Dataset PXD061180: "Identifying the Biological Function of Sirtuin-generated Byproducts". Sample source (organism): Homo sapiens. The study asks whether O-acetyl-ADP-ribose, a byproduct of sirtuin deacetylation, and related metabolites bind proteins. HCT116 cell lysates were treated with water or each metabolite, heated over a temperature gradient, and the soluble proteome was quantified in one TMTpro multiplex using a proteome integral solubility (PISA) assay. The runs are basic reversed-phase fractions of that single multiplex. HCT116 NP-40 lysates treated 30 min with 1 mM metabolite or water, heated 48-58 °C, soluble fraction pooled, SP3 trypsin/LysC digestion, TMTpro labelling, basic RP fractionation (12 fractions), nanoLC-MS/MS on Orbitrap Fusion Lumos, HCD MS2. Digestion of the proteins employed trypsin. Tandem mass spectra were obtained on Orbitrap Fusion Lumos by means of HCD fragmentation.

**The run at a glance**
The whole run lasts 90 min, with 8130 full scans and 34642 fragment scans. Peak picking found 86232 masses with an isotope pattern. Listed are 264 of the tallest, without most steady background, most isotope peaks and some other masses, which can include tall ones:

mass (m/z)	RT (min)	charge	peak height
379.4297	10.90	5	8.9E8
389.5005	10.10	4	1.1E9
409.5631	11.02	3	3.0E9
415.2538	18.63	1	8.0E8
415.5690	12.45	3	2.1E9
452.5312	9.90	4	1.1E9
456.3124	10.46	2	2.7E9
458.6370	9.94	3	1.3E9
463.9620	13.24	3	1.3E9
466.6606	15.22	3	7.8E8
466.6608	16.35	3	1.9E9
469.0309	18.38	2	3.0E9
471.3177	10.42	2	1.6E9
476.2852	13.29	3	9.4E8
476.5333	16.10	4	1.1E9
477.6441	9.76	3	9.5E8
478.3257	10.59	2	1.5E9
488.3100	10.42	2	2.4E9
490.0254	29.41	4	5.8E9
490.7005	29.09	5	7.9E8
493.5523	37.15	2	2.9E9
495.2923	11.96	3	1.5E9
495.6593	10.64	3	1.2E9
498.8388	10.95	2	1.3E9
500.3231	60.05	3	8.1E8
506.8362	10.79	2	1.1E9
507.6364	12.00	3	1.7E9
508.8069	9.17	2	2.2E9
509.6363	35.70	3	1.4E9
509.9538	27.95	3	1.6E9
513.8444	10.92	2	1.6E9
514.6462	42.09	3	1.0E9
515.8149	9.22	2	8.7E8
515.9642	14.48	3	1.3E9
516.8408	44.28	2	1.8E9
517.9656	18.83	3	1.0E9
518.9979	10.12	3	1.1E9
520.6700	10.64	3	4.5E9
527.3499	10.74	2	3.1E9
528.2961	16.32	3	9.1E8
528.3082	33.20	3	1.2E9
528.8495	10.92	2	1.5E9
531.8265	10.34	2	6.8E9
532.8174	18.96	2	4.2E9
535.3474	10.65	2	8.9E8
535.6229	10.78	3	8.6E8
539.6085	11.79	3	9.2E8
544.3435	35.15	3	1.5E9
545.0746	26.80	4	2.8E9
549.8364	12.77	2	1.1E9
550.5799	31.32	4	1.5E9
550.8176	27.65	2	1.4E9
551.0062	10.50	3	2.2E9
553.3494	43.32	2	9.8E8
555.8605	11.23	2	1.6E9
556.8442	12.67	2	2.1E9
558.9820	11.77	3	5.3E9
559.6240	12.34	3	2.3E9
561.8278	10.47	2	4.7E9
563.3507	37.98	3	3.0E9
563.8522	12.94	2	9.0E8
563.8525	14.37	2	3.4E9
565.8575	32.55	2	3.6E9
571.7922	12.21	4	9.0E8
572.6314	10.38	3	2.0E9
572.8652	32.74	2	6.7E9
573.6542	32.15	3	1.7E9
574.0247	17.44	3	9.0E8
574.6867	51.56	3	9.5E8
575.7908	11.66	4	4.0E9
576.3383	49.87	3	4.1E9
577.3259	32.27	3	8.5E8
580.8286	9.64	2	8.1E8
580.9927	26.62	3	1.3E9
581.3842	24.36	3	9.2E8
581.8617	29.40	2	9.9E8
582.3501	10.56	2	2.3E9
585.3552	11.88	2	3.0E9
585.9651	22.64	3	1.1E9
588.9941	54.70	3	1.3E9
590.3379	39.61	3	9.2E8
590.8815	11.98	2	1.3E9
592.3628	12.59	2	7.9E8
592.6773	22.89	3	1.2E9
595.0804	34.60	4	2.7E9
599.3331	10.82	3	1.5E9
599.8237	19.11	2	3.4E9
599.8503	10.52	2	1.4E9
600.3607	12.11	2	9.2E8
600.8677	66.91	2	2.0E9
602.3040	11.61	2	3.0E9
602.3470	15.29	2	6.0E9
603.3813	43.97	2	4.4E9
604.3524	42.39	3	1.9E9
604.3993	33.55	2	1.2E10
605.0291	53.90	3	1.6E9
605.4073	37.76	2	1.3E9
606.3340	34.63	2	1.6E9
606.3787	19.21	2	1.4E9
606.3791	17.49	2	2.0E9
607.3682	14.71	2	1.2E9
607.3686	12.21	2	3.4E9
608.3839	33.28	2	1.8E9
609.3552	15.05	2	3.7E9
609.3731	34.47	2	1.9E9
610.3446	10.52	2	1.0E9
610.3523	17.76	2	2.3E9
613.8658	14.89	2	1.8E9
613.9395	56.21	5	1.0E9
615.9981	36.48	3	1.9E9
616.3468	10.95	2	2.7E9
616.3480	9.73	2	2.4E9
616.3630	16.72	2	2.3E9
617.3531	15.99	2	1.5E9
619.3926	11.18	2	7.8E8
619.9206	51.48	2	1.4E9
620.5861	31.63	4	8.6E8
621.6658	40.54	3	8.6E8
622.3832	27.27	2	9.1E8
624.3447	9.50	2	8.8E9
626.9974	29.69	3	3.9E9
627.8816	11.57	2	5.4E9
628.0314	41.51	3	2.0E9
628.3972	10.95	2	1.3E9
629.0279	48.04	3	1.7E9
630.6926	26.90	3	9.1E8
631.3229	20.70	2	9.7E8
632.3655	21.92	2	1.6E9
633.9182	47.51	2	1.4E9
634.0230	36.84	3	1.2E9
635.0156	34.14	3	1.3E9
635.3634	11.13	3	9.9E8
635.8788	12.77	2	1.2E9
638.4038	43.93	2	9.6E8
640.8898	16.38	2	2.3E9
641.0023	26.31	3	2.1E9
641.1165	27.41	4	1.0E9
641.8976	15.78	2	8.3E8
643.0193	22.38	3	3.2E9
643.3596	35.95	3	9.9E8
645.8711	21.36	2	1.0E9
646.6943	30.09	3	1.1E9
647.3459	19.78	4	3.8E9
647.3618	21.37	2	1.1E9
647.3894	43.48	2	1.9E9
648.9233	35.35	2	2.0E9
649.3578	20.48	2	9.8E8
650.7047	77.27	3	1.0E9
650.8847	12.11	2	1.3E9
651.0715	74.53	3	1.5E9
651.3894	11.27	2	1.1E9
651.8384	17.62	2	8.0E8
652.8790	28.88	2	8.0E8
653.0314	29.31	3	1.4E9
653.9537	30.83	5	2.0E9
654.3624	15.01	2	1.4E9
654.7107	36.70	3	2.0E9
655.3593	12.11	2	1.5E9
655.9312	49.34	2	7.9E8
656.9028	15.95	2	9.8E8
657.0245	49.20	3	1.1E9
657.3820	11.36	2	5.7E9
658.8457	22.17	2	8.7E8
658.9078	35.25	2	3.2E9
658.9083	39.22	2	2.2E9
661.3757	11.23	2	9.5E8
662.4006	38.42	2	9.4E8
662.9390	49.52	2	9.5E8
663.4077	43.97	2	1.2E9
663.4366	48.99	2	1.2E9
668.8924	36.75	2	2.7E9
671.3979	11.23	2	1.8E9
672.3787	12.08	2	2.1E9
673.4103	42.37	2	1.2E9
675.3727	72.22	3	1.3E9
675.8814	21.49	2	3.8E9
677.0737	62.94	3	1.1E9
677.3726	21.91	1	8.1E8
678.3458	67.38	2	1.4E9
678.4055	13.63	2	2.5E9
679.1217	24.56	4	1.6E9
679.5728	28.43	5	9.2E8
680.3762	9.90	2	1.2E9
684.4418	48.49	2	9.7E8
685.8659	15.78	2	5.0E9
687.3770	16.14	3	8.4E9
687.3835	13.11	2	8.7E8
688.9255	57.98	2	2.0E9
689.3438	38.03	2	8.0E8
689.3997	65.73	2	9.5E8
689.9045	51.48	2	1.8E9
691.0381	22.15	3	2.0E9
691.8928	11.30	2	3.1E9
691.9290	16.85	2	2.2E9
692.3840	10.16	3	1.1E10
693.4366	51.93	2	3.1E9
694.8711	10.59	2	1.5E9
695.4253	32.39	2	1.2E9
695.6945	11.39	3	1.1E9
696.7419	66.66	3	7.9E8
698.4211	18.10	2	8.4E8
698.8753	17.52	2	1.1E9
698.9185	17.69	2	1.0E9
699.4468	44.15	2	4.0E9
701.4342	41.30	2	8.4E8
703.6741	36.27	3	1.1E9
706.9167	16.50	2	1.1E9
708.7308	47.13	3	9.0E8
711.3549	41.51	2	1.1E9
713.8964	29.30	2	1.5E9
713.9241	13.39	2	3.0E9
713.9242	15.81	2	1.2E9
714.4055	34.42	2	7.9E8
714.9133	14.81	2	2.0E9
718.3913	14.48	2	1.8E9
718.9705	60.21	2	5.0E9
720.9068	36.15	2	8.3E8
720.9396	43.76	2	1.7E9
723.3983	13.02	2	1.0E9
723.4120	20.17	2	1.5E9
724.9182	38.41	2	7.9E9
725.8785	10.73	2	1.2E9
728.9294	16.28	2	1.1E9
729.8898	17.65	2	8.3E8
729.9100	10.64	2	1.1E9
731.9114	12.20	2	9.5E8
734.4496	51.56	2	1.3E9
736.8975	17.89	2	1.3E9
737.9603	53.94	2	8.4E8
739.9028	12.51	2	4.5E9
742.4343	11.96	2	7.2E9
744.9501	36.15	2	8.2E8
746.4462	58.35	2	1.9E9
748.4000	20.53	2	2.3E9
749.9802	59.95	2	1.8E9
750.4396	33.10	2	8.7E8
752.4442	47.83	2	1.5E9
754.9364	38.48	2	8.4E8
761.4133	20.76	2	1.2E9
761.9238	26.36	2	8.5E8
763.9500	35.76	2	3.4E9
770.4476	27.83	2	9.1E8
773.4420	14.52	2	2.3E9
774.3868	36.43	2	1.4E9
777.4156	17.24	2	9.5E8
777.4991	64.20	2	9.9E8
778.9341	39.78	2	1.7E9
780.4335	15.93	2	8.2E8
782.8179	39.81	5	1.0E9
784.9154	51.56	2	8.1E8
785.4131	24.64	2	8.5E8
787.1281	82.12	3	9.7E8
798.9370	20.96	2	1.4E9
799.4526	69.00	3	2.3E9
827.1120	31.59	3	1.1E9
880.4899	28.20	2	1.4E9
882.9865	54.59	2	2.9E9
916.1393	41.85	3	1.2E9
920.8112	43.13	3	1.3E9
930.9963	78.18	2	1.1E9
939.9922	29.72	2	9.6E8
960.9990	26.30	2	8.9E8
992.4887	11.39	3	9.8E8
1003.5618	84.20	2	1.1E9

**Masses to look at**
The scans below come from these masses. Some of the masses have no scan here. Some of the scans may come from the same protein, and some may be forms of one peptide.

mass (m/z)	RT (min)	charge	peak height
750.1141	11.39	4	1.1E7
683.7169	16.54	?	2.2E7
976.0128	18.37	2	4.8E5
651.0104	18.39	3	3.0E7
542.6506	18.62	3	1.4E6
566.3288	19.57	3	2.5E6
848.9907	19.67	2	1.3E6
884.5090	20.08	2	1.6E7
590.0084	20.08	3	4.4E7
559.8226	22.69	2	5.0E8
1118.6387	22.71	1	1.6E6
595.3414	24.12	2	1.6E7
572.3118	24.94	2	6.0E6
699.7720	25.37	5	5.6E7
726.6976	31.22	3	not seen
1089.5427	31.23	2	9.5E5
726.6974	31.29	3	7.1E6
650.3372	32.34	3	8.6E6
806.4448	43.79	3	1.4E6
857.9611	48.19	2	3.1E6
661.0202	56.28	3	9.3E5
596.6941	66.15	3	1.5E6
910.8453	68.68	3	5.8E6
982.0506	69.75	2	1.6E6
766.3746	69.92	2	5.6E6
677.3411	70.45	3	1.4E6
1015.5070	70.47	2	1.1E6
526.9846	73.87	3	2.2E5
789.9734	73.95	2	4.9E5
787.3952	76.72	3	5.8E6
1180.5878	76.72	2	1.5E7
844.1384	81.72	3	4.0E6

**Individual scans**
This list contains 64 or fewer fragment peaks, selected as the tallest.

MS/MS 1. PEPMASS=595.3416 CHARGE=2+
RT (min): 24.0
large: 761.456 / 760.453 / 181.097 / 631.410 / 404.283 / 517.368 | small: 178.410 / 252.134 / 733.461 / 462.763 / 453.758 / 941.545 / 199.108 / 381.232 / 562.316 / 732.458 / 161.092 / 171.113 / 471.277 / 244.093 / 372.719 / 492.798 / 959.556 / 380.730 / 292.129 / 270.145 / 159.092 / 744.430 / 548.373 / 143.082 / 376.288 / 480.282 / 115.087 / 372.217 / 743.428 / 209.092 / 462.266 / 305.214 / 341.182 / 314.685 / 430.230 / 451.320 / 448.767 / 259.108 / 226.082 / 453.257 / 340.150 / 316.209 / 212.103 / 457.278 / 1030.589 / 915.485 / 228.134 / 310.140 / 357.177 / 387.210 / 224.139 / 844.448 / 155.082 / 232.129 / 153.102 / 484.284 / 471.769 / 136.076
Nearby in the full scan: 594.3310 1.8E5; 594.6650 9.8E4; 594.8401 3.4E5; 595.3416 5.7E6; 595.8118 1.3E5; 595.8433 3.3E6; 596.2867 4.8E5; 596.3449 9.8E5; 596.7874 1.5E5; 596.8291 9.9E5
Putative IDs: {"[TMTpro]-VINEPTAAA": "confident, 99%"}
Fragment annotation: 143.082 = y2-H2O | 161.092 = y2 | 232.129 = y3 | 252.134 = internal PTA-H2O | 270.145 = internal PTA | 305.214 = intact tag | 341.182 = internal PTAA | 357.177 = internal INE | 376.288 = a1 | 404.283 = b1 | 430.230 = y5 | 517.368 = b2 | 631.410 = b3 | 732.458 = a4 | 743.428 = b4-NH3 | 760.453 = b4

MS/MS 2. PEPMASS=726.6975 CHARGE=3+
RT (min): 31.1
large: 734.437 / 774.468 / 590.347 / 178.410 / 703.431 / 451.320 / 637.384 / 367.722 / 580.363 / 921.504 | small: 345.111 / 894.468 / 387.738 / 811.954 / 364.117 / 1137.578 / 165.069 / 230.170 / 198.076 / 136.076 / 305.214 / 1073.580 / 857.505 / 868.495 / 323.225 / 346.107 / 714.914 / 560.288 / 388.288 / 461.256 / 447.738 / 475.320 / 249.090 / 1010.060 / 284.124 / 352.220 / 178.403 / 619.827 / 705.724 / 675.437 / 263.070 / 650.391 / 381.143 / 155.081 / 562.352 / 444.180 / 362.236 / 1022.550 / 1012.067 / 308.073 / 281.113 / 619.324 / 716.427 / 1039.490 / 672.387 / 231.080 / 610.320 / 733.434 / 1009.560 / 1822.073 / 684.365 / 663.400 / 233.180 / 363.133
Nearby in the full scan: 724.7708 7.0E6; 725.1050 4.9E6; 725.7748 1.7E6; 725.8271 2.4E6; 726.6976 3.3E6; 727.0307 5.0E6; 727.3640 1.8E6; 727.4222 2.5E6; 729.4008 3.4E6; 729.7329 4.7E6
Putative IDs: {"[TMTpro]-GLDIAM[Oxidation]TDM[Oxidation]C[Carbamidomethyl]PGEK[TMTpro]": "confident, 99%"}
Fragment annotation: 155.081 = internal PG | 231.080 = internal M[Oxidation]T-H2O | 249.090 = internal M[Oxidation]T | 263.070 = internal DM[Oxidation] | 284.124 = internal PGE | 305.214 = intact tag | 308.073 = internal M[Oxidation]C[Carbamidomethyl] | 346.107 = internal M[Oxidation]TD-H2O | 362.236 = b1 | 364.117 = internal M[Oxidation]TD | 367.722 = y4++ | 447.738 = y5++ | 451.320 = y1 | 475.320 = b2 | 562.352 = a3 | 580.363 = y2 | 590.347 = b3 | 637.384 = y3 | 675.437 = a4 | 703.431 = b4 | 716.427 = y4-H2O | 734.437 = y4 | 774.468 = b5 | 857.505 = b6-CH4SO | 894.468 = y5 | 921.504 = b6 | 1022.550 = b7 | 1073.580 = b8-CH4SO | 1137.578 = b8

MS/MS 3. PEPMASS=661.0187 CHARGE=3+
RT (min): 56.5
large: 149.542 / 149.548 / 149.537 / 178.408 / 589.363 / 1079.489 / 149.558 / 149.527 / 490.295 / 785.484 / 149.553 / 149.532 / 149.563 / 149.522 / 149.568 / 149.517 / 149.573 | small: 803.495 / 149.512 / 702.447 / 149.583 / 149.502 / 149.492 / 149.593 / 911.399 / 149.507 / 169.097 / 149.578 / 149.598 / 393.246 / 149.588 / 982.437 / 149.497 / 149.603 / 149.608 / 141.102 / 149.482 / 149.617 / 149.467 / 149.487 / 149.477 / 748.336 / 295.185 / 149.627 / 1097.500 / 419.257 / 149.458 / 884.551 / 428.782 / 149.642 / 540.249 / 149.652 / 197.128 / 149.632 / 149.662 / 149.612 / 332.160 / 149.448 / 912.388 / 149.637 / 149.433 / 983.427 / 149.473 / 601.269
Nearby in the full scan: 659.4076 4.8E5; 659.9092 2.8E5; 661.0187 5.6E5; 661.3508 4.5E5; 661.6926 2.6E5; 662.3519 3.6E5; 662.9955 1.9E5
Putative IDs: {"[TMTpro]-NAVITVPAYFND[Dehydrated]SQR": "tentative, 50%", "[TMTpro]-NAVITVPAYFNDS[Dehydrated]QR": "tentative, 40%"}
The fragments leave the site open.
Fragment annotation, taking the likeliest candidate: 332.160 = internal PAY | 419.257 = b1 | 490.295 = b2 | 540.249 = y9++ | 589.363 = b3 | 601.269 = y5 | 702.447 = b4 | 748.336 = y6 | 785.484 = b5-H2O | 803.495 = b5 | 884.551 = b6-H2O | 911.399 = y7 | 982.437 = y8 | 1079.489 = y9

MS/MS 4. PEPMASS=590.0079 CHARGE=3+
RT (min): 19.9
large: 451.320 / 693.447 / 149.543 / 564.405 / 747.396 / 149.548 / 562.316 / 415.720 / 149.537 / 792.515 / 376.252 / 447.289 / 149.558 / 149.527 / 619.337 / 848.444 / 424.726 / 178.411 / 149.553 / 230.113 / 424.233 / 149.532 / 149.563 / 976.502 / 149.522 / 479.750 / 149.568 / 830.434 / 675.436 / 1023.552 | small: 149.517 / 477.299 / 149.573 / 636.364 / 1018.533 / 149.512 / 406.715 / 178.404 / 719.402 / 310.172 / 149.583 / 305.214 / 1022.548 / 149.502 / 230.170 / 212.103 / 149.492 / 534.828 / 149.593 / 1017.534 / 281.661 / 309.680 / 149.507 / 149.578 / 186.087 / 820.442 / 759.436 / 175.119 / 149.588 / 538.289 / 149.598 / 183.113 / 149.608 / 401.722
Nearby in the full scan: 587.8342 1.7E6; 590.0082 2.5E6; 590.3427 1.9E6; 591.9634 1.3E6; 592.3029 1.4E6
Putative IDs: {"[TMTpro]-AADGQTQVEIK[TMTpro]": "confident, 99%"}
Fragment annotation: 186.087 = internal GQ | 212.103 = internal QT-H2O | 230.113 = internal QT | 305.214 = intact tag | 376.252 = b1 | 447.289 = b2 | 451.320 = y1 | 562.316 = b3 | 564.405 = y2 | 619.337 = b4 | 675.436 = y3-H2O | 693.447 = y3 | 719.402 = a5 | 747.396 = b5 | 792.515 = y4 | 830.434 = b6-H2O | 848.444 = b6 | 976.502 = b7

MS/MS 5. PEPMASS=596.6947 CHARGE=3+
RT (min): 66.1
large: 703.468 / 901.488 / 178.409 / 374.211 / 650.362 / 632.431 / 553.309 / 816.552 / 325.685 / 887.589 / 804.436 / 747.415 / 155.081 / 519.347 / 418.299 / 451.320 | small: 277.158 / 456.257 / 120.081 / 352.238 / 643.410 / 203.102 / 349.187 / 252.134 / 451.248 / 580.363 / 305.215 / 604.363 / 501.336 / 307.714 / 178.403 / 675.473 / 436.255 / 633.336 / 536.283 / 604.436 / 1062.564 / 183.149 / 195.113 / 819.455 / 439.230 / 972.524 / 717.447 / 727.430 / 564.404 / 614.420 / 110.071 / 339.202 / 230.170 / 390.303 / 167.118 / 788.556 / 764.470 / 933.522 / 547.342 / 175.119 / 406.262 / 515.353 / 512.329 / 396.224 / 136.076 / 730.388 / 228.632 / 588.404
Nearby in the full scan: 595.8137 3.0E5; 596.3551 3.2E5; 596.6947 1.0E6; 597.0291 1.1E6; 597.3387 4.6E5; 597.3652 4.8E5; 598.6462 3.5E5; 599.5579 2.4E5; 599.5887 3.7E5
Putative IDs: {"[TMTpro]-LTLALAPGPPPPPSR": "confident, 99%"}
Fragment annotation: 155.081 = internal PG | 167.118 = internal PP-CO | 175.119 = y1 | 195.113 = internal PP | 228.632 = y4++ | 252.134 = internal PGP | 277.158 = y5++ | 305.215 = intact tag | 325.685 = y6++ | 339.202 = internal LAPG | 349.187 = internal PGPP | 374.211 = y7++ | 390.303 = a1 | 418.299 = b1 | 439.230 = y4-NH3 | 451.248 = y9++ | 456.257 = y4 | 501.336 = b2-H2O | 519.347 = b2 | 536.283 = y5-NH3 | 553.309 = y5 | 604.436 = a3 | 614.420 = b3-H2O | 632.431 = b3 | 633.336 = y6-NH3 | 650.362 = y6 | 675.473 = a4 | 703.468 = b4 | 730.388 = y7-NH3 | 747.415 = y7 | 788.556 = a5 | 804.436 = y8 | 816.552 = b5 | 887.589 = b6 | 901.488 = y9 | 972.524 = y10

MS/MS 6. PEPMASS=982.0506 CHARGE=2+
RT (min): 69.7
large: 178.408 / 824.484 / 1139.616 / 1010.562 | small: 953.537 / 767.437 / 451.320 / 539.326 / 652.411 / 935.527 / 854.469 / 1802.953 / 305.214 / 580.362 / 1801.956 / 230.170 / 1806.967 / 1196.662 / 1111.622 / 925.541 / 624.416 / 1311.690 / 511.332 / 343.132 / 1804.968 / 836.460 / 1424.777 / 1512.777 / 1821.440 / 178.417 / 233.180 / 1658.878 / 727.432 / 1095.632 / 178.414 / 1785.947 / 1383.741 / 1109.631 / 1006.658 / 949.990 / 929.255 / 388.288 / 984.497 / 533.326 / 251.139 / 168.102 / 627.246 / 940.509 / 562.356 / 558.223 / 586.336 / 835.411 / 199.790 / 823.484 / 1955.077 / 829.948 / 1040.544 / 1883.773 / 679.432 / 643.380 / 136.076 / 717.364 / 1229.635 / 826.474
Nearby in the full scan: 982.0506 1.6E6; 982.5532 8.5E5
Putative IDs: {"[TMTpro]-PHIDSVWPFEK[TMTpro]": "confident, 99%"}
Fragment annotation: 305.214 = intact tag | 451.320 = y1 | 511.332 = a2 | 539.326 = b2 | 562.356 = y2-H2O | 580.362 = y2 | 624.416 = a3 | 652.411 = b3 | 727.432 = y3 | 767.437 = b4 | 824.484 = y4 | 826.474 = a5 | 836.460 = b5-H2O | 854.469 = b5 | 925.541 = a6 | 935.527 = b6-H2O | 953.537 = b6 | 1010.562 = y5 | 1109.631 = y6 | 1111.622 = a7 | 1139.616 = b7 | 1196.662 = y7 | 1311.690 = y8 | 1383.741 = b9 | 1424.777 = y9 | 1512.777 = b10

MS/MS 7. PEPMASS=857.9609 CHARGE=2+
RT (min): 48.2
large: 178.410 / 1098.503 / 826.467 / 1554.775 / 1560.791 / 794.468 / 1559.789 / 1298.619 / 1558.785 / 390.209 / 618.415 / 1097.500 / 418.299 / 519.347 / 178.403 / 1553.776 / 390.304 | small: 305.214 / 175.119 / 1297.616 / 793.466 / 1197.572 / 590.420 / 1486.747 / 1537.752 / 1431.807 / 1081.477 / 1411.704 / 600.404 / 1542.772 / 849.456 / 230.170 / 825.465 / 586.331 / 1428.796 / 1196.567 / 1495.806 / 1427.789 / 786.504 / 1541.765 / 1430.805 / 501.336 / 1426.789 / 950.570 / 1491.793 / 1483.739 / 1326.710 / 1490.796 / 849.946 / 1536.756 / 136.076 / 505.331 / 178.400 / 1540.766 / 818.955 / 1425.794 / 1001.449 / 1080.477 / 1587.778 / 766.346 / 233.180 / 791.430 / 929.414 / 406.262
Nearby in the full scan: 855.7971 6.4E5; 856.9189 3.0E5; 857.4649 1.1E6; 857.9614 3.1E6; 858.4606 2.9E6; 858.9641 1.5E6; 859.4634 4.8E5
Putative IDs: {"[TMTpro]-ITVPAYFNDSQR": "confident, 99%"}
Fragment annotation: 136.076 = imm. Y | 175.119 = y1 | 305.214 = intact tag | 390.209 = y3 | 390.304 = a1 | 418.299 = b1 | 501.336 = b2-H2O | 519.347 = b2 | 590.420 = a3 | 600.404 = b3-H2O | 618.415 = b3 | 766.346 = y6 | 786.504 = b5 | 929.414 = y7 | 1080.477 = y9-NH3 | 1097.500 = y9 | 1196.567 = y10 | 1297.616 = y11

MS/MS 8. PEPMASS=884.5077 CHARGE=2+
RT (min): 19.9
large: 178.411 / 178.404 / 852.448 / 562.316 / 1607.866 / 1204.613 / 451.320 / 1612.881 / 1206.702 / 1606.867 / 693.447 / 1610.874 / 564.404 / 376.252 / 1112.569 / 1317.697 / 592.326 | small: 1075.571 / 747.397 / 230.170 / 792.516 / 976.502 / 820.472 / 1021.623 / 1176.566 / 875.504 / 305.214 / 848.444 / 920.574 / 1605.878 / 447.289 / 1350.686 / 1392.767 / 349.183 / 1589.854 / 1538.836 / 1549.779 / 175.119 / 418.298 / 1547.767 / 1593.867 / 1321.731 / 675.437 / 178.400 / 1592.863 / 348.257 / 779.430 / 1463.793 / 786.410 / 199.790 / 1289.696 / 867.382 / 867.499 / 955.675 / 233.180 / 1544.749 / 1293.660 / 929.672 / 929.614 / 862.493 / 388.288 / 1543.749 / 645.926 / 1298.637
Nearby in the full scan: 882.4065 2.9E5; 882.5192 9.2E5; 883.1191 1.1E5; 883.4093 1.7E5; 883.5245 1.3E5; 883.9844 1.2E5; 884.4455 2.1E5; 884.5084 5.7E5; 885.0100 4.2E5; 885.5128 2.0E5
Same neutral mass as scan 4, in a different charge state and at about the same time. The peaks in common include that scan's b3, b5, b6, b7, y1, y2, y3 and y4.
Putative IDs: {"[TMTpro]-AADGQTQVEIK[TMTpro]": "confident, 99%"}
Fragment annotation: 305.214 = intact tag | 348.257 = a1 | 376.252 = b1 | 447.289 = b2 | 451.320 = y1 | 562.316 = b3 | 564.404 = y2 | 675.437 = y3-H2O | 693.447 = y3 | 747.397 = b5 | 792.516 = y4 | 848.444 = b6 | 875.504 = precursor-H2O++ | 920.574 = y5 | 976.502 = b7 | 1021.623 = y6 | 1075.571 = b8 | 1204.613 = b9 | 1206.702 = y8 | 1289.696 = a10 | 1317.697 = b10 | 1321.731 = y9 | 1392.767 = y10

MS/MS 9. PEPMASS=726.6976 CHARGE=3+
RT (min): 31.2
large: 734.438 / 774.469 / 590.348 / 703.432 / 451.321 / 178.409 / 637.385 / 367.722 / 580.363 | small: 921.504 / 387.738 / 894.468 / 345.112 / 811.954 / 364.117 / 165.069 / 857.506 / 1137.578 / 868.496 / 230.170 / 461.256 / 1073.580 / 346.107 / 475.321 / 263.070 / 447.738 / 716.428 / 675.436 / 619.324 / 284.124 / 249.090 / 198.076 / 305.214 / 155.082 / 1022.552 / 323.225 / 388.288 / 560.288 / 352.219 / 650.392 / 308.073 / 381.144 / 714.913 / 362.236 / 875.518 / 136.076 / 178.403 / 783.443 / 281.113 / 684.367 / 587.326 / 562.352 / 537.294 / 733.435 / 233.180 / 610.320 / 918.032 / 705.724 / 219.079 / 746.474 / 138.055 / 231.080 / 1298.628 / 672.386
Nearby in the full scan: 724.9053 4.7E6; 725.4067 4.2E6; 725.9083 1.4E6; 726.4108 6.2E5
Same precursor as scan 2 and at about the same time. The peaks in common include scan 2's b8, y1, y2, y3, y4, y4++, y5 and y5++.
Putative IDs: {"[TMTpro]-GLDIAM[Oxidation]TDM[Oxidation]C[Carbamidomethyl]PGEK[TMTpro]": "confident, 99%"}
Fragment annotation: 155.082 = internal PG | 219.079 = internal AM[Oxidation] | 231.080 = internal M[Oxidation]T-H2O | 249.090 = internal M[Oxidation]T | 263.070 = internal DM[Oxidation] | 284.124 = internal PGE | 305.214 = intact tag | 308.073 = internal M[Oxidation]C[Carbamidomethyl] | 346.107 = internal M[Oxidation]TD-H2O | 362.236 = b1 | 364.117 = internal M[Oxidation]TD | 367.722 = y4++ | 447.738 = y5++ | 451.321 = y1 | 475.321 = b2 | 562.352 = a3 | 580.363 = y2 | 590.348 = b3 | 637.385 = y3 | 675.436 = a4 | 703.432 = b4 | 716.428 = y4-H2O | 734.438 = y4 | 746.474 = a5 | 774.469 = b5 | 857.506 = b6-CH4SO | 894.468 = y5 | 921.504 = b6 | 1022.552 = b7 | 1073.580 = b8-CH4SO | 1137.578 = b8

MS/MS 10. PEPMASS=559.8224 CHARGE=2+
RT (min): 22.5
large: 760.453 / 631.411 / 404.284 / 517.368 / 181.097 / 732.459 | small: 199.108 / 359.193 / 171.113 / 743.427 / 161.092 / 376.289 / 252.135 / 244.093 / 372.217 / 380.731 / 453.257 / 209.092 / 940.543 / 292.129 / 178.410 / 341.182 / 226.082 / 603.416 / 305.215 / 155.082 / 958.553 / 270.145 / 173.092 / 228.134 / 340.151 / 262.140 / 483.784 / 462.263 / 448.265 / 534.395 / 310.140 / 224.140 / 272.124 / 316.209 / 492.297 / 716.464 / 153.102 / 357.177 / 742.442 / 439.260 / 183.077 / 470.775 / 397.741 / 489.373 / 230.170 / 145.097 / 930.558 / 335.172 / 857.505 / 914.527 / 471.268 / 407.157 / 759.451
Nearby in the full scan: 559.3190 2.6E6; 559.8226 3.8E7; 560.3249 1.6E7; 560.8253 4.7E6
Relative to scan 1, the neutral mass is about 71.04 Da lighter. The peaks in common include scan 1's b1, b2, b3, b4 and y2. Moved by the same mass: scan 1's y5 to 359.193 (y4 here).
Putative IDs: {"[TMTpro]-VINEPTAA": "confident, 99%"}
Fragment annotation: 145.097 = internal TA-CO | 155.082 = internal TA-H2O | 161.092 = y2 | 171.113 = internal PT-CO | 173.092 = internal TA | 181.097 = internal PT-H2O | 199.108 = internal PT | 226.082 = internal NE-H2O | 228.134 = internal IN | 244.093 = internal NE | 252.135 = internal PTA-H2O | 262.140 = y3 | 270.145 = internal PTA | 305.215 = intact tag | 341.182 = y4-H2O | 357.177 = internal INE | 359.193 = y4 | 376.289 = a1 | 404.284 = b1 | 489.373 = a2 | 517.368 = b2 | 603.416 = a3 | 631.411 = b3 | 732.459 = a4 | 742.442 = b4-H2O | 743.427 = b4-NH3 | 760.453 = b4 | 857.505 = b5 | 930.558 = a6 | 940.543 = b6-H2O | 958.553 = b6

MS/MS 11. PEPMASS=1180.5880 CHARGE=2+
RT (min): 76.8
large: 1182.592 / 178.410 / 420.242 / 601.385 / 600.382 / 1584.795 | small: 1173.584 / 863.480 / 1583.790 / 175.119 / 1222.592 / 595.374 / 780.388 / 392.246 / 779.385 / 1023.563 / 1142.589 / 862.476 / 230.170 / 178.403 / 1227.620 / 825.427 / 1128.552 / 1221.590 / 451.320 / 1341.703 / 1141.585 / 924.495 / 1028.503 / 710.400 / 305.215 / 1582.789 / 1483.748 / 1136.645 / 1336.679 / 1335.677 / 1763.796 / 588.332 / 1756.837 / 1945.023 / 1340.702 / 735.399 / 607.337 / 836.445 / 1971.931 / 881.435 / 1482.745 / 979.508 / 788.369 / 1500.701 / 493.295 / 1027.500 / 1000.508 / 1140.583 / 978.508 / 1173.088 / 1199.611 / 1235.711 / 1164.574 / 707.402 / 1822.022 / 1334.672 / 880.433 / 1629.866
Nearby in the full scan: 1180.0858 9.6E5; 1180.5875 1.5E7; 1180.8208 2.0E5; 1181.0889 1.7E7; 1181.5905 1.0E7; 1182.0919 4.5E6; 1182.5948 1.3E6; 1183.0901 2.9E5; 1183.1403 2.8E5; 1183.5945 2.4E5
Putative IDs: {"[TMTpro]-STNGDTFLGGEDFDQALLR": "fairly confident, 90%"}
Fragment annotation: 175.119 = y1 | 305.215 = intact tag | 392.246 = b1 | 493.295 = b2 | 600.382 = y5 | 607.337 = b3 | 779.385 = b5 | 862.476 = y7 | 880.433 = b6 | 1027.500 = b7 | 1140.583 = b8

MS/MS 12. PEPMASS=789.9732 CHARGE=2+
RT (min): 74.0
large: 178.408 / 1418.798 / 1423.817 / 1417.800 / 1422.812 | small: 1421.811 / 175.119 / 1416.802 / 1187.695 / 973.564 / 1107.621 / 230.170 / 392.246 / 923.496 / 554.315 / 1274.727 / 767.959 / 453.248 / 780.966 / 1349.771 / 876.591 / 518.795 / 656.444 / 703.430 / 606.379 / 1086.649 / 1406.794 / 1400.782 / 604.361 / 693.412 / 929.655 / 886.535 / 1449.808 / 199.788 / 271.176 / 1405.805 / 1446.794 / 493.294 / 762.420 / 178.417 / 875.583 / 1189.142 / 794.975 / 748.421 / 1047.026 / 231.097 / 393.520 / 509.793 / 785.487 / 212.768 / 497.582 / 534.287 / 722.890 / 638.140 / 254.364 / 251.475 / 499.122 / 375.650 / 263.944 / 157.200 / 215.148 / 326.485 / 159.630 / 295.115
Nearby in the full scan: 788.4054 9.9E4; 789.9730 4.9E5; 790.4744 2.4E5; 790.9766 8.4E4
Putative IDs: {"[TMTpro]-STISTELALALR": "fairly confident, 90%"}
Fragment annotation: 175.119 = y1 | 271.176 = y2-NH3 | 392.246 = b1 | 493.294 = b2 | 606.379 = b3 | 656.444 = y6 | 693.412 = b4 | 780.966 = precursor-H2O++ | 785.487 = y7 | 886.535 = y8 | 923.496 = b6 | 973.564 = y9 | 1086.649 = y10 | 1107.621 = b8 | 1187.695 = y11

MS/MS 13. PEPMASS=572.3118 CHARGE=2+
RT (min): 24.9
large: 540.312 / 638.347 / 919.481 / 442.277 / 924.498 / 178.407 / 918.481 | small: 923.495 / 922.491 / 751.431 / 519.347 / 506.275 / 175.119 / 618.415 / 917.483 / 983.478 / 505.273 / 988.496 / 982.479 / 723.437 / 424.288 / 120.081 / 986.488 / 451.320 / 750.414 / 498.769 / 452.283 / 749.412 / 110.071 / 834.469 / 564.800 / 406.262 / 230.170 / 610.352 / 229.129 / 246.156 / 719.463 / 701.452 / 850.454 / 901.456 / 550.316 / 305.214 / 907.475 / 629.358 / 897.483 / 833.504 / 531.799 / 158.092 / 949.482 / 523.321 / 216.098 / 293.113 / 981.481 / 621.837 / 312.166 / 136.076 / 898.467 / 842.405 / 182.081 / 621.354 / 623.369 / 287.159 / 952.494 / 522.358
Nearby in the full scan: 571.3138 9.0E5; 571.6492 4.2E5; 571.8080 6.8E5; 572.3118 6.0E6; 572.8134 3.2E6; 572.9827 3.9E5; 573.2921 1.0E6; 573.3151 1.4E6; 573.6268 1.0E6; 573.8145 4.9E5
Putative IDs: {"[TMTpro]-FADLM[Oxidation]AR": "confident, 99%"}
Fragment annotation: 120.081 = imm. F | 158.092 = y1-NH3 | 175.119 = y1 | 229.129 = y2-NH3 | 246.156 = y2 | 305.214 = intact tag | 424.288 = a1 | 442.277 = y4-CH4SO | 452.283 = b1 | 506.275 = y4 | 523.321 = b2 | 540.312 = precursor-CH4SO++ | 610.352 = a3 | 638.347 = b3 | 723.437 = a4 | 751.431 = b4 | 834.469 = b5-CH4SO | 898.467 = b5

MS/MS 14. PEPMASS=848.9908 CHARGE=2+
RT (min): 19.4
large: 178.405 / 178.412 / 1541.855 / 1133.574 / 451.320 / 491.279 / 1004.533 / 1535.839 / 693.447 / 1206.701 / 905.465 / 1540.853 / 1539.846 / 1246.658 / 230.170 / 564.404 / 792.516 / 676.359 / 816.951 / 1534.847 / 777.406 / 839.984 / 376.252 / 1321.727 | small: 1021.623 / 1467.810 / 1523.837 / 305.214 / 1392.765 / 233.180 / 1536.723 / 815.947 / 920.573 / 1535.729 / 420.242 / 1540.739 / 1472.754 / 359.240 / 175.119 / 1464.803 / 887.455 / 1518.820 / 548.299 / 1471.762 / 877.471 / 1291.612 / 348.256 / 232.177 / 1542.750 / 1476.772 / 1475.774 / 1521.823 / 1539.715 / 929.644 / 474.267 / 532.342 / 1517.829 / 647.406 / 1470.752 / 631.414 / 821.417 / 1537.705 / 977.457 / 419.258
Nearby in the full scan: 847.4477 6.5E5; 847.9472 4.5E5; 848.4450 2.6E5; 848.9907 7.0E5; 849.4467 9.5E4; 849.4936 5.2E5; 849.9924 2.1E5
Relative to scan 8, the neutral mass is about 71.03 Da lighter. The peaks in common include scan 8's y1, y2, y3, y4, y5, y6, y8 and y9. Shifted by that mass: that scan's b3 to 491.279 (b2 here), b5 to 676.359 (b4 here), b6 to 777.406 (b5 here), b7 to 905.465 (b6 here), b8 to 1004.533 (b7 here).
Putative IDs: {"[TMTpro]-ADGQTQVEIK[TMTpro]": "confident, 99%"}
Fragment annotation: 305.214 = intact tag | 348.256 = a1 | 376.252 = b1 | 451.320 = y1 | 491.279 = b2 | 548.299 = b3 | 564.404 = y2 | 676.359 = b4 | 693.447 = y3 | 777.406 = b5 | 792.516 = y4 | 839.984 = precursor-H2O++ | 877.471 = a6 | 887.455 = b6-H2O | 905.465 = b6 | 920.573 = y5 | 1004.533 = b7 | 1021.623 = y6 | 1133.574 = b8 | 1206.701 = y8 | 1246.658 = b9 | 1321.727 = y9

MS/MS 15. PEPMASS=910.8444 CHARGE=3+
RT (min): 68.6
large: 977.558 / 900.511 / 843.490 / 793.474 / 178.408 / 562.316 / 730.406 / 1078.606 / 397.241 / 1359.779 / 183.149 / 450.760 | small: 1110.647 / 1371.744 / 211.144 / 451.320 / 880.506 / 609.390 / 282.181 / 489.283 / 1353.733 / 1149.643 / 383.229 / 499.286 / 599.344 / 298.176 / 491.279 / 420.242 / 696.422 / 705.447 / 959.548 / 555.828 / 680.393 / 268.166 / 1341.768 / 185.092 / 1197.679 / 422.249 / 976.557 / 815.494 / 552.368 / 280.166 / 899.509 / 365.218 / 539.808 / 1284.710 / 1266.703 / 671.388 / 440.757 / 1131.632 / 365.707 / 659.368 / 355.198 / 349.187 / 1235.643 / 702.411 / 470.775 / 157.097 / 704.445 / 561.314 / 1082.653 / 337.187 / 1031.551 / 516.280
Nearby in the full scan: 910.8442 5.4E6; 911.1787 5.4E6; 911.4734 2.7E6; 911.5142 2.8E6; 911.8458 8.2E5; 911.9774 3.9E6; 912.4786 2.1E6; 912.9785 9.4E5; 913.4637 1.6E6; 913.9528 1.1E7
Putative IDs: {"[TMTpro]-DAAPALGPLSSSPLATPSPSGTK[TMTpro]": "confident, 99%"}
Fragment annotation: 157.097 = internal SP-CO | 183.149 = internal PL-CO | 185.092 = internal SP | 211.144 = internal PL | 268.166 = internal LGP | 280.166 = internal PLS-H2O | 282.181 = internal PAL | 298.176 = internal PLS | 355.198 = internal GPLS | 383.229 = internal PLAT | 397.241 = y5++ | 420.242 = b1 | 440.757 = y6++ | 451.320 = y1 | 489.283 = y7++ | 491.279 = b2 | 539.808 = y8++ | 552.368 = y2 | 562.316 = b3 | 609.390 = y3 | 659.368 = b4 | 671.388 = y11-H2O++ | 680.393 = y11++ | 696.422 = y4 | 702.411 = a5 | 730.406 = b5 | 793.474 = y5 | 815.494 = a6 | 843.490 = b6 | 880.506 = y6 | 900.511 = b7 | 959.548 = y7-H2O | 977.558 = y7 | 1078.606 = y8 | 1082.653 = a9 | 1110.647 = b9 | 1131.632 = y9-H2O | 1149.643 = y9 | 1197.679 = b10 | 1266.703 = b11-H2O | 1284.710 = b11 | 1341.768 = y11-H2O | 1353.733 = b12-H2O | 1359.779 = y11 | 1371.744 = b12

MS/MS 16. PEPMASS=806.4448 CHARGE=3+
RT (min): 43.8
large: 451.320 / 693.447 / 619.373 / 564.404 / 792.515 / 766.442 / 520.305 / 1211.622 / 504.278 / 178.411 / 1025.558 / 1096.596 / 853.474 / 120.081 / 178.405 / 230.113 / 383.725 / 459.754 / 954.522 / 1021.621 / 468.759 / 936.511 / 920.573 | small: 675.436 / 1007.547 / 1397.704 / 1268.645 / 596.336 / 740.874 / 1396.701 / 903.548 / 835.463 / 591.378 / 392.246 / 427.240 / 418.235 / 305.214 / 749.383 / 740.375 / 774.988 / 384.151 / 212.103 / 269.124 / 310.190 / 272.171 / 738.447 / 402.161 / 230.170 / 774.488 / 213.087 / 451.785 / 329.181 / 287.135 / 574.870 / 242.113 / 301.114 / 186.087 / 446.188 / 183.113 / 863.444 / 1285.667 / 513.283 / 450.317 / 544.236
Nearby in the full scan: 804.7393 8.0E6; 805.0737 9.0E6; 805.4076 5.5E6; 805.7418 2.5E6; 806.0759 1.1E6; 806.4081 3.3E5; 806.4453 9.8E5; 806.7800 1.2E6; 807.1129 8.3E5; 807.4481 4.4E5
Against scan 4, this peptide measures about 649.31 Da heavier. Shared peaks include that scan's y1, y2, y3 and y4. Shifted by that mass: scan 4's b1 to 1025.558 (b7 here), b2 to 1096.596 (b8 here), b3 to 1211.622 (b9 here), b4 to 1268.645 (b10 here), b5 to 1396.701 (b11 here).
Putative IDs: {"[TMTpro]-SQVFSTAADGQTQVEIK[TMTpro]": "confident, 99%"}
Fragment annotation: 120.081 = imm. F | 186.087 = internal GQ | 212.103 = internal QT-H2O | 230.113 = internal QT | 269.124 = internal GQT-H2O | 287.135 = internal GQT | 301.114 = internal DGQ | 305.214 = intact tag | 329.181 = internal TQV | 392.246 = b1 | 402.161 = internal DGQT | 451.320 = y1 | 451.785 = y5-H2O++ | 520.305 = b2 | 564.404 = y2 | 591.378 = a3 | 619.373 = b3 | 675.436 = y3-H2O | 693.447 = y3 | 738.447 = a4 | 766.442 = b4 | 792.515 = y4 | 835.463 = b5-H2O | 853.474 = b5 | 903.548 = y5-NH3 | 920.573 = y5 | 936.511 = b6-H2O | 954.522 = b6 | 1007.547 = b7-H2O | 1021.621 = y6 | 1025.558 = b7 | 1096.596 = b8 | 1211.622 = b9 | 1268.645 = b10 | 1396.701 = b11 | 1397.704 = b11 iso1

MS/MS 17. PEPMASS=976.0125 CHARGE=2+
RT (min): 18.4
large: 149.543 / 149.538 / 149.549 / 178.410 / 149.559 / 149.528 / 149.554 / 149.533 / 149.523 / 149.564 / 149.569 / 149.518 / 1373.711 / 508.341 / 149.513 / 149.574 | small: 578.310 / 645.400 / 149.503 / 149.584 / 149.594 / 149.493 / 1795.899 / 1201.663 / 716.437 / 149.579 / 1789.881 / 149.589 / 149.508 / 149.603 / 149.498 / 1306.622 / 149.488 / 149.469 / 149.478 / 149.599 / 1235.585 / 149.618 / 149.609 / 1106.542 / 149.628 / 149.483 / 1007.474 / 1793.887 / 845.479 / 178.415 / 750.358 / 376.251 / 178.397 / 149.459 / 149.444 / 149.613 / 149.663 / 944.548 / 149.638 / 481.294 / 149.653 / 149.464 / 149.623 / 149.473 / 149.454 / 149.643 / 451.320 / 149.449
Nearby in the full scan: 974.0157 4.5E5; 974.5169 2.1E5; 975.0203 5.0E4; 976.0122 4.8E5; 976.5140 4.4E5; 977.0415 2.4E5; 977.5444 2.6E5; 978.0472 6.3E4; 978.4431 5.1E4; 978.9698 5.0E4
Putative IDs: {"[TMTpro]-ASN[Deamidated]GDAWVEAHGK[TMTpro]": "fairly confident, 90%"}
Fragment annotation: 376.251 = b1 | 451.320 = y1 | 508.341 = y2 | 578.310 = b3 | 645.400 = y3 | 716.437 = y4 | 750.358 = b5 | 845.479 = y5 | 944.548 = y6 | 1007.474 = b7 | 1106.542 = b8 | 1201.663 = y8 | 1235.585 = b9 | 1306.622 = b10 | 1373.711 = y10

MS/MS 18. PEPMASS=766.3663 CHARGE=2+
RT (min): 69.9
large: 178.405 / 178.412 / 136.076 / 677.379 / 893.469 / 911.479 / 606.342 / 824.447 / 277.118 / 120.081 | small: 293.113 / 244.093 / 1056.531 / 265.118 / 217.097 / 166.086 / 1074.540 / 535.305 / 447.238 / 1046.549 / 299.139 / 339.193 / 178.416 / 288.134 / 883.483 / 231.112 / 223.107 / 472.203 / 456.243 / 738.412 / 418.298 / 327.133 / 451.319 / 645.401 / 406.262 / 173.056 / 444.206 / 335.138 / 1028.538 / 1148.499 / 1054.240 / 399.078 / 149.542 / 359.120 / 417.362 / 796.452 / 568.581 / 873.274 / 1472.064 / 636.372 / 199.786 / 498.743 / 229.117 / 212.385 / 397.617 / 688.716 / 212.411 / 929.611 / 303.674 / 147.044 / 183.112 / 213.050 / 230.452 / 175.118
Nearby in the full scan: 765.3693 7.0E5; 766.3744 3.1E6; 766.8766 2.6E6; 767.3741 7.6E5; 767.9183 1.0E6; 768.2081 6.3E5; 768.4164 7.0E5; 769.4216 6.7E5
Putative IDs: {"[TMTpro]-TEAAFSYYEF": "confident, 99%"}
Fragment annotation: 120.081 = imm. F | 136.076 = imm. Y | 166.086 = y1 | 265.118 = internal YE-CO | 277.118 = y2-H2O | 293.113 = internal YE | 299.139 = internal YY-CO | 327.133 = internal YY | 406.262 = b1 | 535.305 = b2 | 606.342 = b3 | 677.379 = b4 | 796.452 = a5 | 824.447 = b5 | 883.483 = a6 | 893.469 = b6-H2O | 911.479 = b6 | 1046.549 = a7 | 1056.531 = b7-H2O | 1074.540 = b7

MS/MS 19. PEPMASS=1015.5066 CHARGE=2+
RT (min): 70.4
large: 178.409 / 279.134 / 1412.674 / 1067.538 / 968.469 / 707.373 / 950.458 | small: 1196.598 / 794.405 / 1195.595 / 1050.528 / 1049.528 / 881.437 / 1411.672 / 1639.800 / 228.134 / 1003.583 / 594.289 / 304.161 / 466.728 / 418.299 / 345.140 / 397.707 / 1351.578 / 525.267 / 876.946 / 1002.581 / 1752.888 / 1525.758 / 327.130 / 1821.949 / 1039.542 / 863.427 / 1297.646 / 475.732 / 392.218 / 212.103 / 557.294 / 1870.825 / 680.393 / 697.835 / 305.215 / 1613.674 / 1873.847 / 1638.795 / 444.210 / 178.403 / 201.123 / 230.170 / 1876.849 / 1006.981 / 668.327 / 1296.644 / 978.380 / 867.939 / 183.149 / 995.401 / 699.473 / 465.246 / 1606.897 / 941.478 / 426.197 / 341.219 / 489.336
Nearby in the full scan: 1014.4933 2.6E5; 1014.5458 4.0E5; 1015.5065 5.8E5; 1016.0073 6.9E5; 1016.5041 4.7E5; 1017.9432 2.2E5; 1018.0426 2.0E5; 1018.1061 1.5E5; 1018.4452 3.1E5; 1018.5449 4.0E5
Putative IDs: {"[TMTpro]-C[Carbamidomethyl]ELSSSVQTDINLPY": "confident, 99%"}
Fragment annotation: 201.123 = internal LS | 228.134 = internal VQ | 279.134 = y2 | 305.215 = intact tag | 327.130 = internal QTD-H2O | 341.219 = internal INL | 345.140 = internal QTD | 392.218 = y3 | 444.210 = internal VQTD | 465.246 = b1 | 594.289 = b2 | 707.373 = b3 | 794.405 = b4 | 863.427 = b5-H2O | 881.437 = b5 | 950.458 = b6-H2O | 968.469 = b6 | 1039.542 = a7 | 1049.528 = b7-H2O | 1050.528 = b7-H2O iso1 | 1067.538 = b7 | 1195.595 = b8 | 1196.598 = b8 iso1 | 1296.644 = b9 | 1297.646 = b9 iso1 | 1411.672 = b10 | 1638.795 = b12

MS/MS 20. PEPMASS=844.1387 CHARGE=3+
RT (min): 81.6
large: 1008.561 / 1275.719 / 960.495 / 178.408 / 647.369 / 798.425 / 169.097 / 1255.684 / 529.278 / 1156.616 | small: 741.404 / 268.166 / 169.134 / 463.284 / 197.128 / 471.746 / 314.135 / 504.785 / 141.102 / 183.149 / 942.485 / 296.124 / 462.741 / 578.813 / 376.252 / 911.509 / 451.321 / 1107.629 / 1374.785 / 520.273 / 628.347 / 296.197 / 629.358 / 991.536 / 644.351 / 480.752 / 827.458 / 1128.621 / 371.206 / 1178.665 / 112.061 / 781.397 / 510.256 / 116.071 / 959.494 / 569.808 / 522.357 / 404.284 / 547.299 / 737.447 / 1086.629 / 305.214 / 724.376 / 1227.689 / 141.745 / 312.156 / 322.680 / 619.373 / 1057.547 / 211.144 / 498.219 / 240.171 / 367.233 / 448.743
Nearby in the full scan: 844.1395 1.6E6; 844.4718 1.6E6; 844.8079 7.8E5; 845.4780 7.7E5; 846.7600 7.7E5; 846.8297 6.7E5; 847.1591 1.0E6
Putative IDs: {"[TMTpro]-ASPSPTDPVVPAVPIGPPPAGFR": "confident, 99%"}
Fragment annotation: 141.102 = internal PA-CO | 169.097 = internal PA | 169.134 = internal PV-CO | 183.149 = internal PI-CO | 197.128 = internal PV | 211.144 = internal PI | 268.166 = internal VPA | 296.124 = internal PTD-H2O | 296.197 = internal PVV | 305.214 = intact tag | 312.156 = internal DPV | 314.135 = internal PTD | 322.680 = y6++ | 367.233 = internal VVPA | 371.206 = y7++ | 376.252 = b1 | 463.284 = b2 | 498.219 = internal PSPTD | 504.785 = y10++ | 510.256 = internal PTDPV | 547.299 = y5 | 619.373 = a4 | 629.358 = b4-H2O | 644.351 = y6 | 647.369 = b4 | 724.376 = y7-NH3 | 741.404 = y7 | 781.397 = y8-NH3 | 798.425 = y8 | 827.458 = b6-H2O | 911.509 = y9 | 942.485 = b7-H2O | 960.495 = b7 | 991.536 = y10-NH3 | 1008.561 = y10 | 1057.547 = b8 | 1107.629 = y11 | 1128.621 = a9 | 1156.616 = b9 | 1178.665 = y12 | 1227.689 = a10 | 1255.684 = b10 | 1275.719 = y13 | 1374.785 = y14

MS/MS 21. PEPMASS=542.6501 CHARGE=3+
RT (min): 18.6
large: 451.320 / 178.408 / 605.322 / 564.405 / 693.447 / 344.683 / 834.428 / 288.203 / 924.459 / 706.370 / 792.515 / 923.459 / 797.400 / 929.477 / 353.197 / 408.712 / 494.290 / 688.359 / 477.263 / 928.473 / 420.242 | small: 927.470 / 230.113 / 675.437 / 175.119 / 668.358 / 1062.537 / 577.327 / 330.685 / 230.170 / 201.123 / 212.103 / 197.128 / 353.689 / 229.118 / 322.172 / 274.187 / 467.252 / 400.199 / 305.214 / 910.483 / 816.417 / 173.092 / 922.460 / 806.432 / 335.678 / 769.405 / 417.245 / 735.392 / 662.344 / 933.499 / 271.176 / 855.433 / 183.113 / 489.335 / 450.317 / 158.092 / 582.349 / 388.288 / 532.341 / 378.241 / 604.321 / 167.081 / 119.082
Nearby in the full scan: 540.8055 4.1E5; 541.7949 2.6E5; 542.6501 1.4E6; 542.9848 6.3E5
Compared with scan 14, this peptide measures about 71.04 Da lighter. Recurring here: scan 14's y1, y2, y3 and y4. Shifted by that mass: scan 14's b2 to 420.242 (b1 here), b3 to 477.263 (b2 here), b4 to 605.322 (b3 here), b5 to 706.370 (b4 here), b6 to 834.428 (b5 here).
Putative IDs: {"[TMTpro]-DGQTQVEIK[TMTpro]": "confident, 99%"}
Fragment annotation: 201.123 = internal VE-CO | 212.103 = internal QT-H2O | 229.118 = internal VE | 230.113 = internal QT | 305.214 = intact tag | 420.242 = b1 | 451.320 = y1 | 477.263 = b2 | 564.405 = y2 | 577.327 = a3 | 605.322 = b3 | 675.437 = y3-H2O | 688.359 = b4-H2O | 693.447 = y3 | 706.370 = b4 | 792.515 = y4 | 806.432 = a5 | 816.417 = b5-H2O | 834.428 = b5 | 933.499 = b6 | 1062.537 = b7

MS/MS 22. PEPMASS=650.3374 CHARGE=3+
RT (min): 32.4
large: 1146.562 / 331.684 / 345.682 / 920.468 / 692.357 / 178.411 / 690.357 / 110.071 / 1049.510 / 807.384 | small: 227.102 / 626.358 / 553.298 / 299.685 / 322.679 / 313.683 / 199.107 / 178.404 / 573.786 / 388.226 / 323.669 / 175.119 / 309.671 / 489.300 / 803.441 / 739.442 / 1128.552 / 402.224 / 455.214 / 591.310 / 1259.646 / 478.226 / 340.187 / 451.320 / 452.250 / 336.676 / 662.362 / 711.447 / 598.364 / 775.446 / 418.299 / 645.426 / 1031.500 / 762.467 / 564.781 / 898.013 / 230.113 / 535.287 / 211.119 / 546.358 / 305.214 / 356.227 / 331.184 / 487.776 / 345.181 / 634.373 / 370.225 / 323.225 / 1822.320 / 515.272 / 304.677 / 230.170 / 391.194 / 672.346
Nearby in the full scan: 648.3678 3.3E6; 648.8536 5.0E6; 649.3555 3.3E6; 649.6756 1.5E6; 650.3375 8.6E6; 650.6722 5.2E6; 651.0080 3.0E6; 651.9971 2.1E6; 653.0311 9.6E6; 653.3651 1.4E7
Putative IDs: {"[TMTpro]-M[Oxidation]THLPELDTLSSER": "confident, 99%"}
Fragment annotation: 110.071 = imm. H | 175.119 = y1 | 199.107 = internal PE-CO | 227.102 = internal PE | 305.214 = intact tag | 336.676 = b3-H2O++ | 340.187 = internal LPE | 345.682 = b3++ | 391.194 = y3 | 402.224 = b4++ | 452.250 = b1 | 455.214 = internal PELD | 478.226 = y4 | 489.300 = b2-CH4SO | 515.272 = b6++ | 535.287 = b2-H2O | 553.298 = b2 | 564.781 = y10-H2O++ | 573.786 = y10++ | 591.310 = y5 | 626.358 = b3-CH4SO | 662.362 = a3 | 672.346 = b3-H2O | 690.357 = b3 | 692.357 = y6 | 739.442 = b4-CH4SO | 775.446 = a4 | 803.441 = b4 | 807.384 = y7 | 920.468 = y8 | 1031.500 = y9-H2O | 1049.510 = y9 | 1128.552 = y10-H2O | 1146.562 = y10 | 1259.646 = y11

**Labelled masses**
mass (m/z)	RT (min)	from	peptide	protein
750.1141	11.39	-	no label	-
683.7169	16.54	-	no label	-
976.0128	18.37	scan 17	[TMTpro]-ASN[Deamidated]GDAWVEAHGK[TMTpro]	HSPA9
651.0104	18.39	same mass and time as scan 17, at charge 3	[TMTpro]-ASN[Deamidated]GDAWVEAHGK[TMTpro]	HSPA9
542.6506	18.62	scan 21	[TMTpro]-DGQTQVEIK[TMTpro]	HSPA9
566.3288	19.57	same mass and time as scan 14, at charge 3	[TMTpro]-ADGQTQVEIK[TMTpro]	HSPA9
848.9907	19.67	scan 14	[TMTpro]-ADGQTQVEIK[TMTpro]	HSPA9
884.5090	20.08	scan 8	[TMTpro]-AADGQTQVEIK[TMTpro]	HSPA9
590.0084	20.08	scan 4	[TMTpro]-AADGQTQVEIK[TMTpro]	HSPA9
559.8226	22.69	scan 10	[TMTpro]-VINEPTAA	HSPA9 (or a close relative)
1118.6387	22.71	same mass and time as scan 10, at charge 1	[TMTpro]-VINEPTAA	HSPA9 (or a close relative)
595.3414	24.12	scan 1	[TMTpro]-VINEPTAAA	HSPA9 (or a close relative)
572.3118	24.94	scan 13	[TMTpro]-FADLM[Oxidation]AR	VAT1
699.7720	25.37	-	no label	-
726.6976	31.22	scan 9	[TMTpro]-GLDIAM[Oxidation]TDM[Oxidation]C[Carbamidomethyl]PGEK[TMTpro]	FKBP7
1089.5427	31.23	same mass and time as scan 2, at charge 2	[TMTpro]-GLDIAM[Oxidation]TDM[Oxidation]C[Carbamidomethyl]PGEK[TMTpro]	FKBP7
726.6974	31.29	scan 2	[TMTpro]-GLDIAM[Oxidation]TDM[Oxidation]C[Carbamidomethyl]PGEK[TMTpro]	FKBP7
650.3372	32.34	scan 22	[TMTpro]-M[Oxidation]THLPELDTLSSER	SEC24B
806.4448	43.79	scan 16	[TMTpro]-SQVFSTAADGQTQVEIK[TMTpro]	HSPA9
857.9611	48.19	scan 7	[TMTpro]-ITVPAYFNDSQR	HSPA9 (or a close relative)
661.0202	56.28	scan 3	[TMTpro]-NAVITVPAYFND[Dehydrated]SQR (site uncertain)	HSPA9 (or a close relative)
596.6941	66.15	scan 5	[TMTpro]-LTLALAPGPPPPPSR	PRR36
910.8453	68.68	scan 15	[TMTpro]-DAAPALGPLSSSPLATPSPSGTK[TMTpro]	PRR36
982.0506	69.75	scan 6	[TMTpro]-PHIDSVWPFEK[TMTpro]	VAT1
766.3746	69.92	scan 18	[TMTpro]-TEAAFSYYEF	SEC24B
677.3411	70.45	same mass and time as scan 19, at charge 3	[TMTpro]-C[Carbamidomethyl]ELSSSVQTDINLPY	HSPA9
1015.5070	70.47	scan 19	[TMTpro]-C[Carbamidomethyl]ELSSSVQTDINLPY	HSPA9
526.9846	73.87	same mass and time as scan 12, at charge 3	[TMTpro]-STISTELALALR	NUBP2
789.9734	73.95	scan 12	[TMTpro]-STISTELALALR	NUBP2
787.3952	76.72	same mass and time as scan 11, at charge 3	[TMTpro]-STNGDTFLGGEDFDQALLR	HSPA9
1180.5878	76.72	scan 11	[TMTpro]-STNGDTFLGGEDFDQALLR	HSPA9
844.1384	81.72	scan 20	[TMTpro]-ASPSPTDPVVPAVPIGPPPAGFR	PC

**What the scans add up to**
- Scans 1, 3, 4, 7, 8, 10, 11, 14, 16, 17, 19 and 21: 11 peptides of Stress-70 protein, mitochondrial (HSPA9, P38646). These scans cover residues 147-159, 188-202, 219-227, 266-284, 317-331 and 469-485 of its 679 residues. 4 of the peptides could also come from a close relative.
- Scans 5 and 15: 2 peptides of Proline-rich protein 36 (PRR36, Q9H6K5). These scans cover residues 291-313 and 1094-1108 of its 1346 residues.
- Scans 6 and 13: 2 peptides of Synaptic vesicle membrane protein VAT-1 homolog (VAT1, Q99536). These scans cover residues 90-96 and 356-366 of its 393 residues.
- Scans 18 and 22: 2 peptides of Protein transport protein Sec24B (SEC24B, O95487). These scans cover residues 1196-1209 and 1249-1258 of its 1268 residues.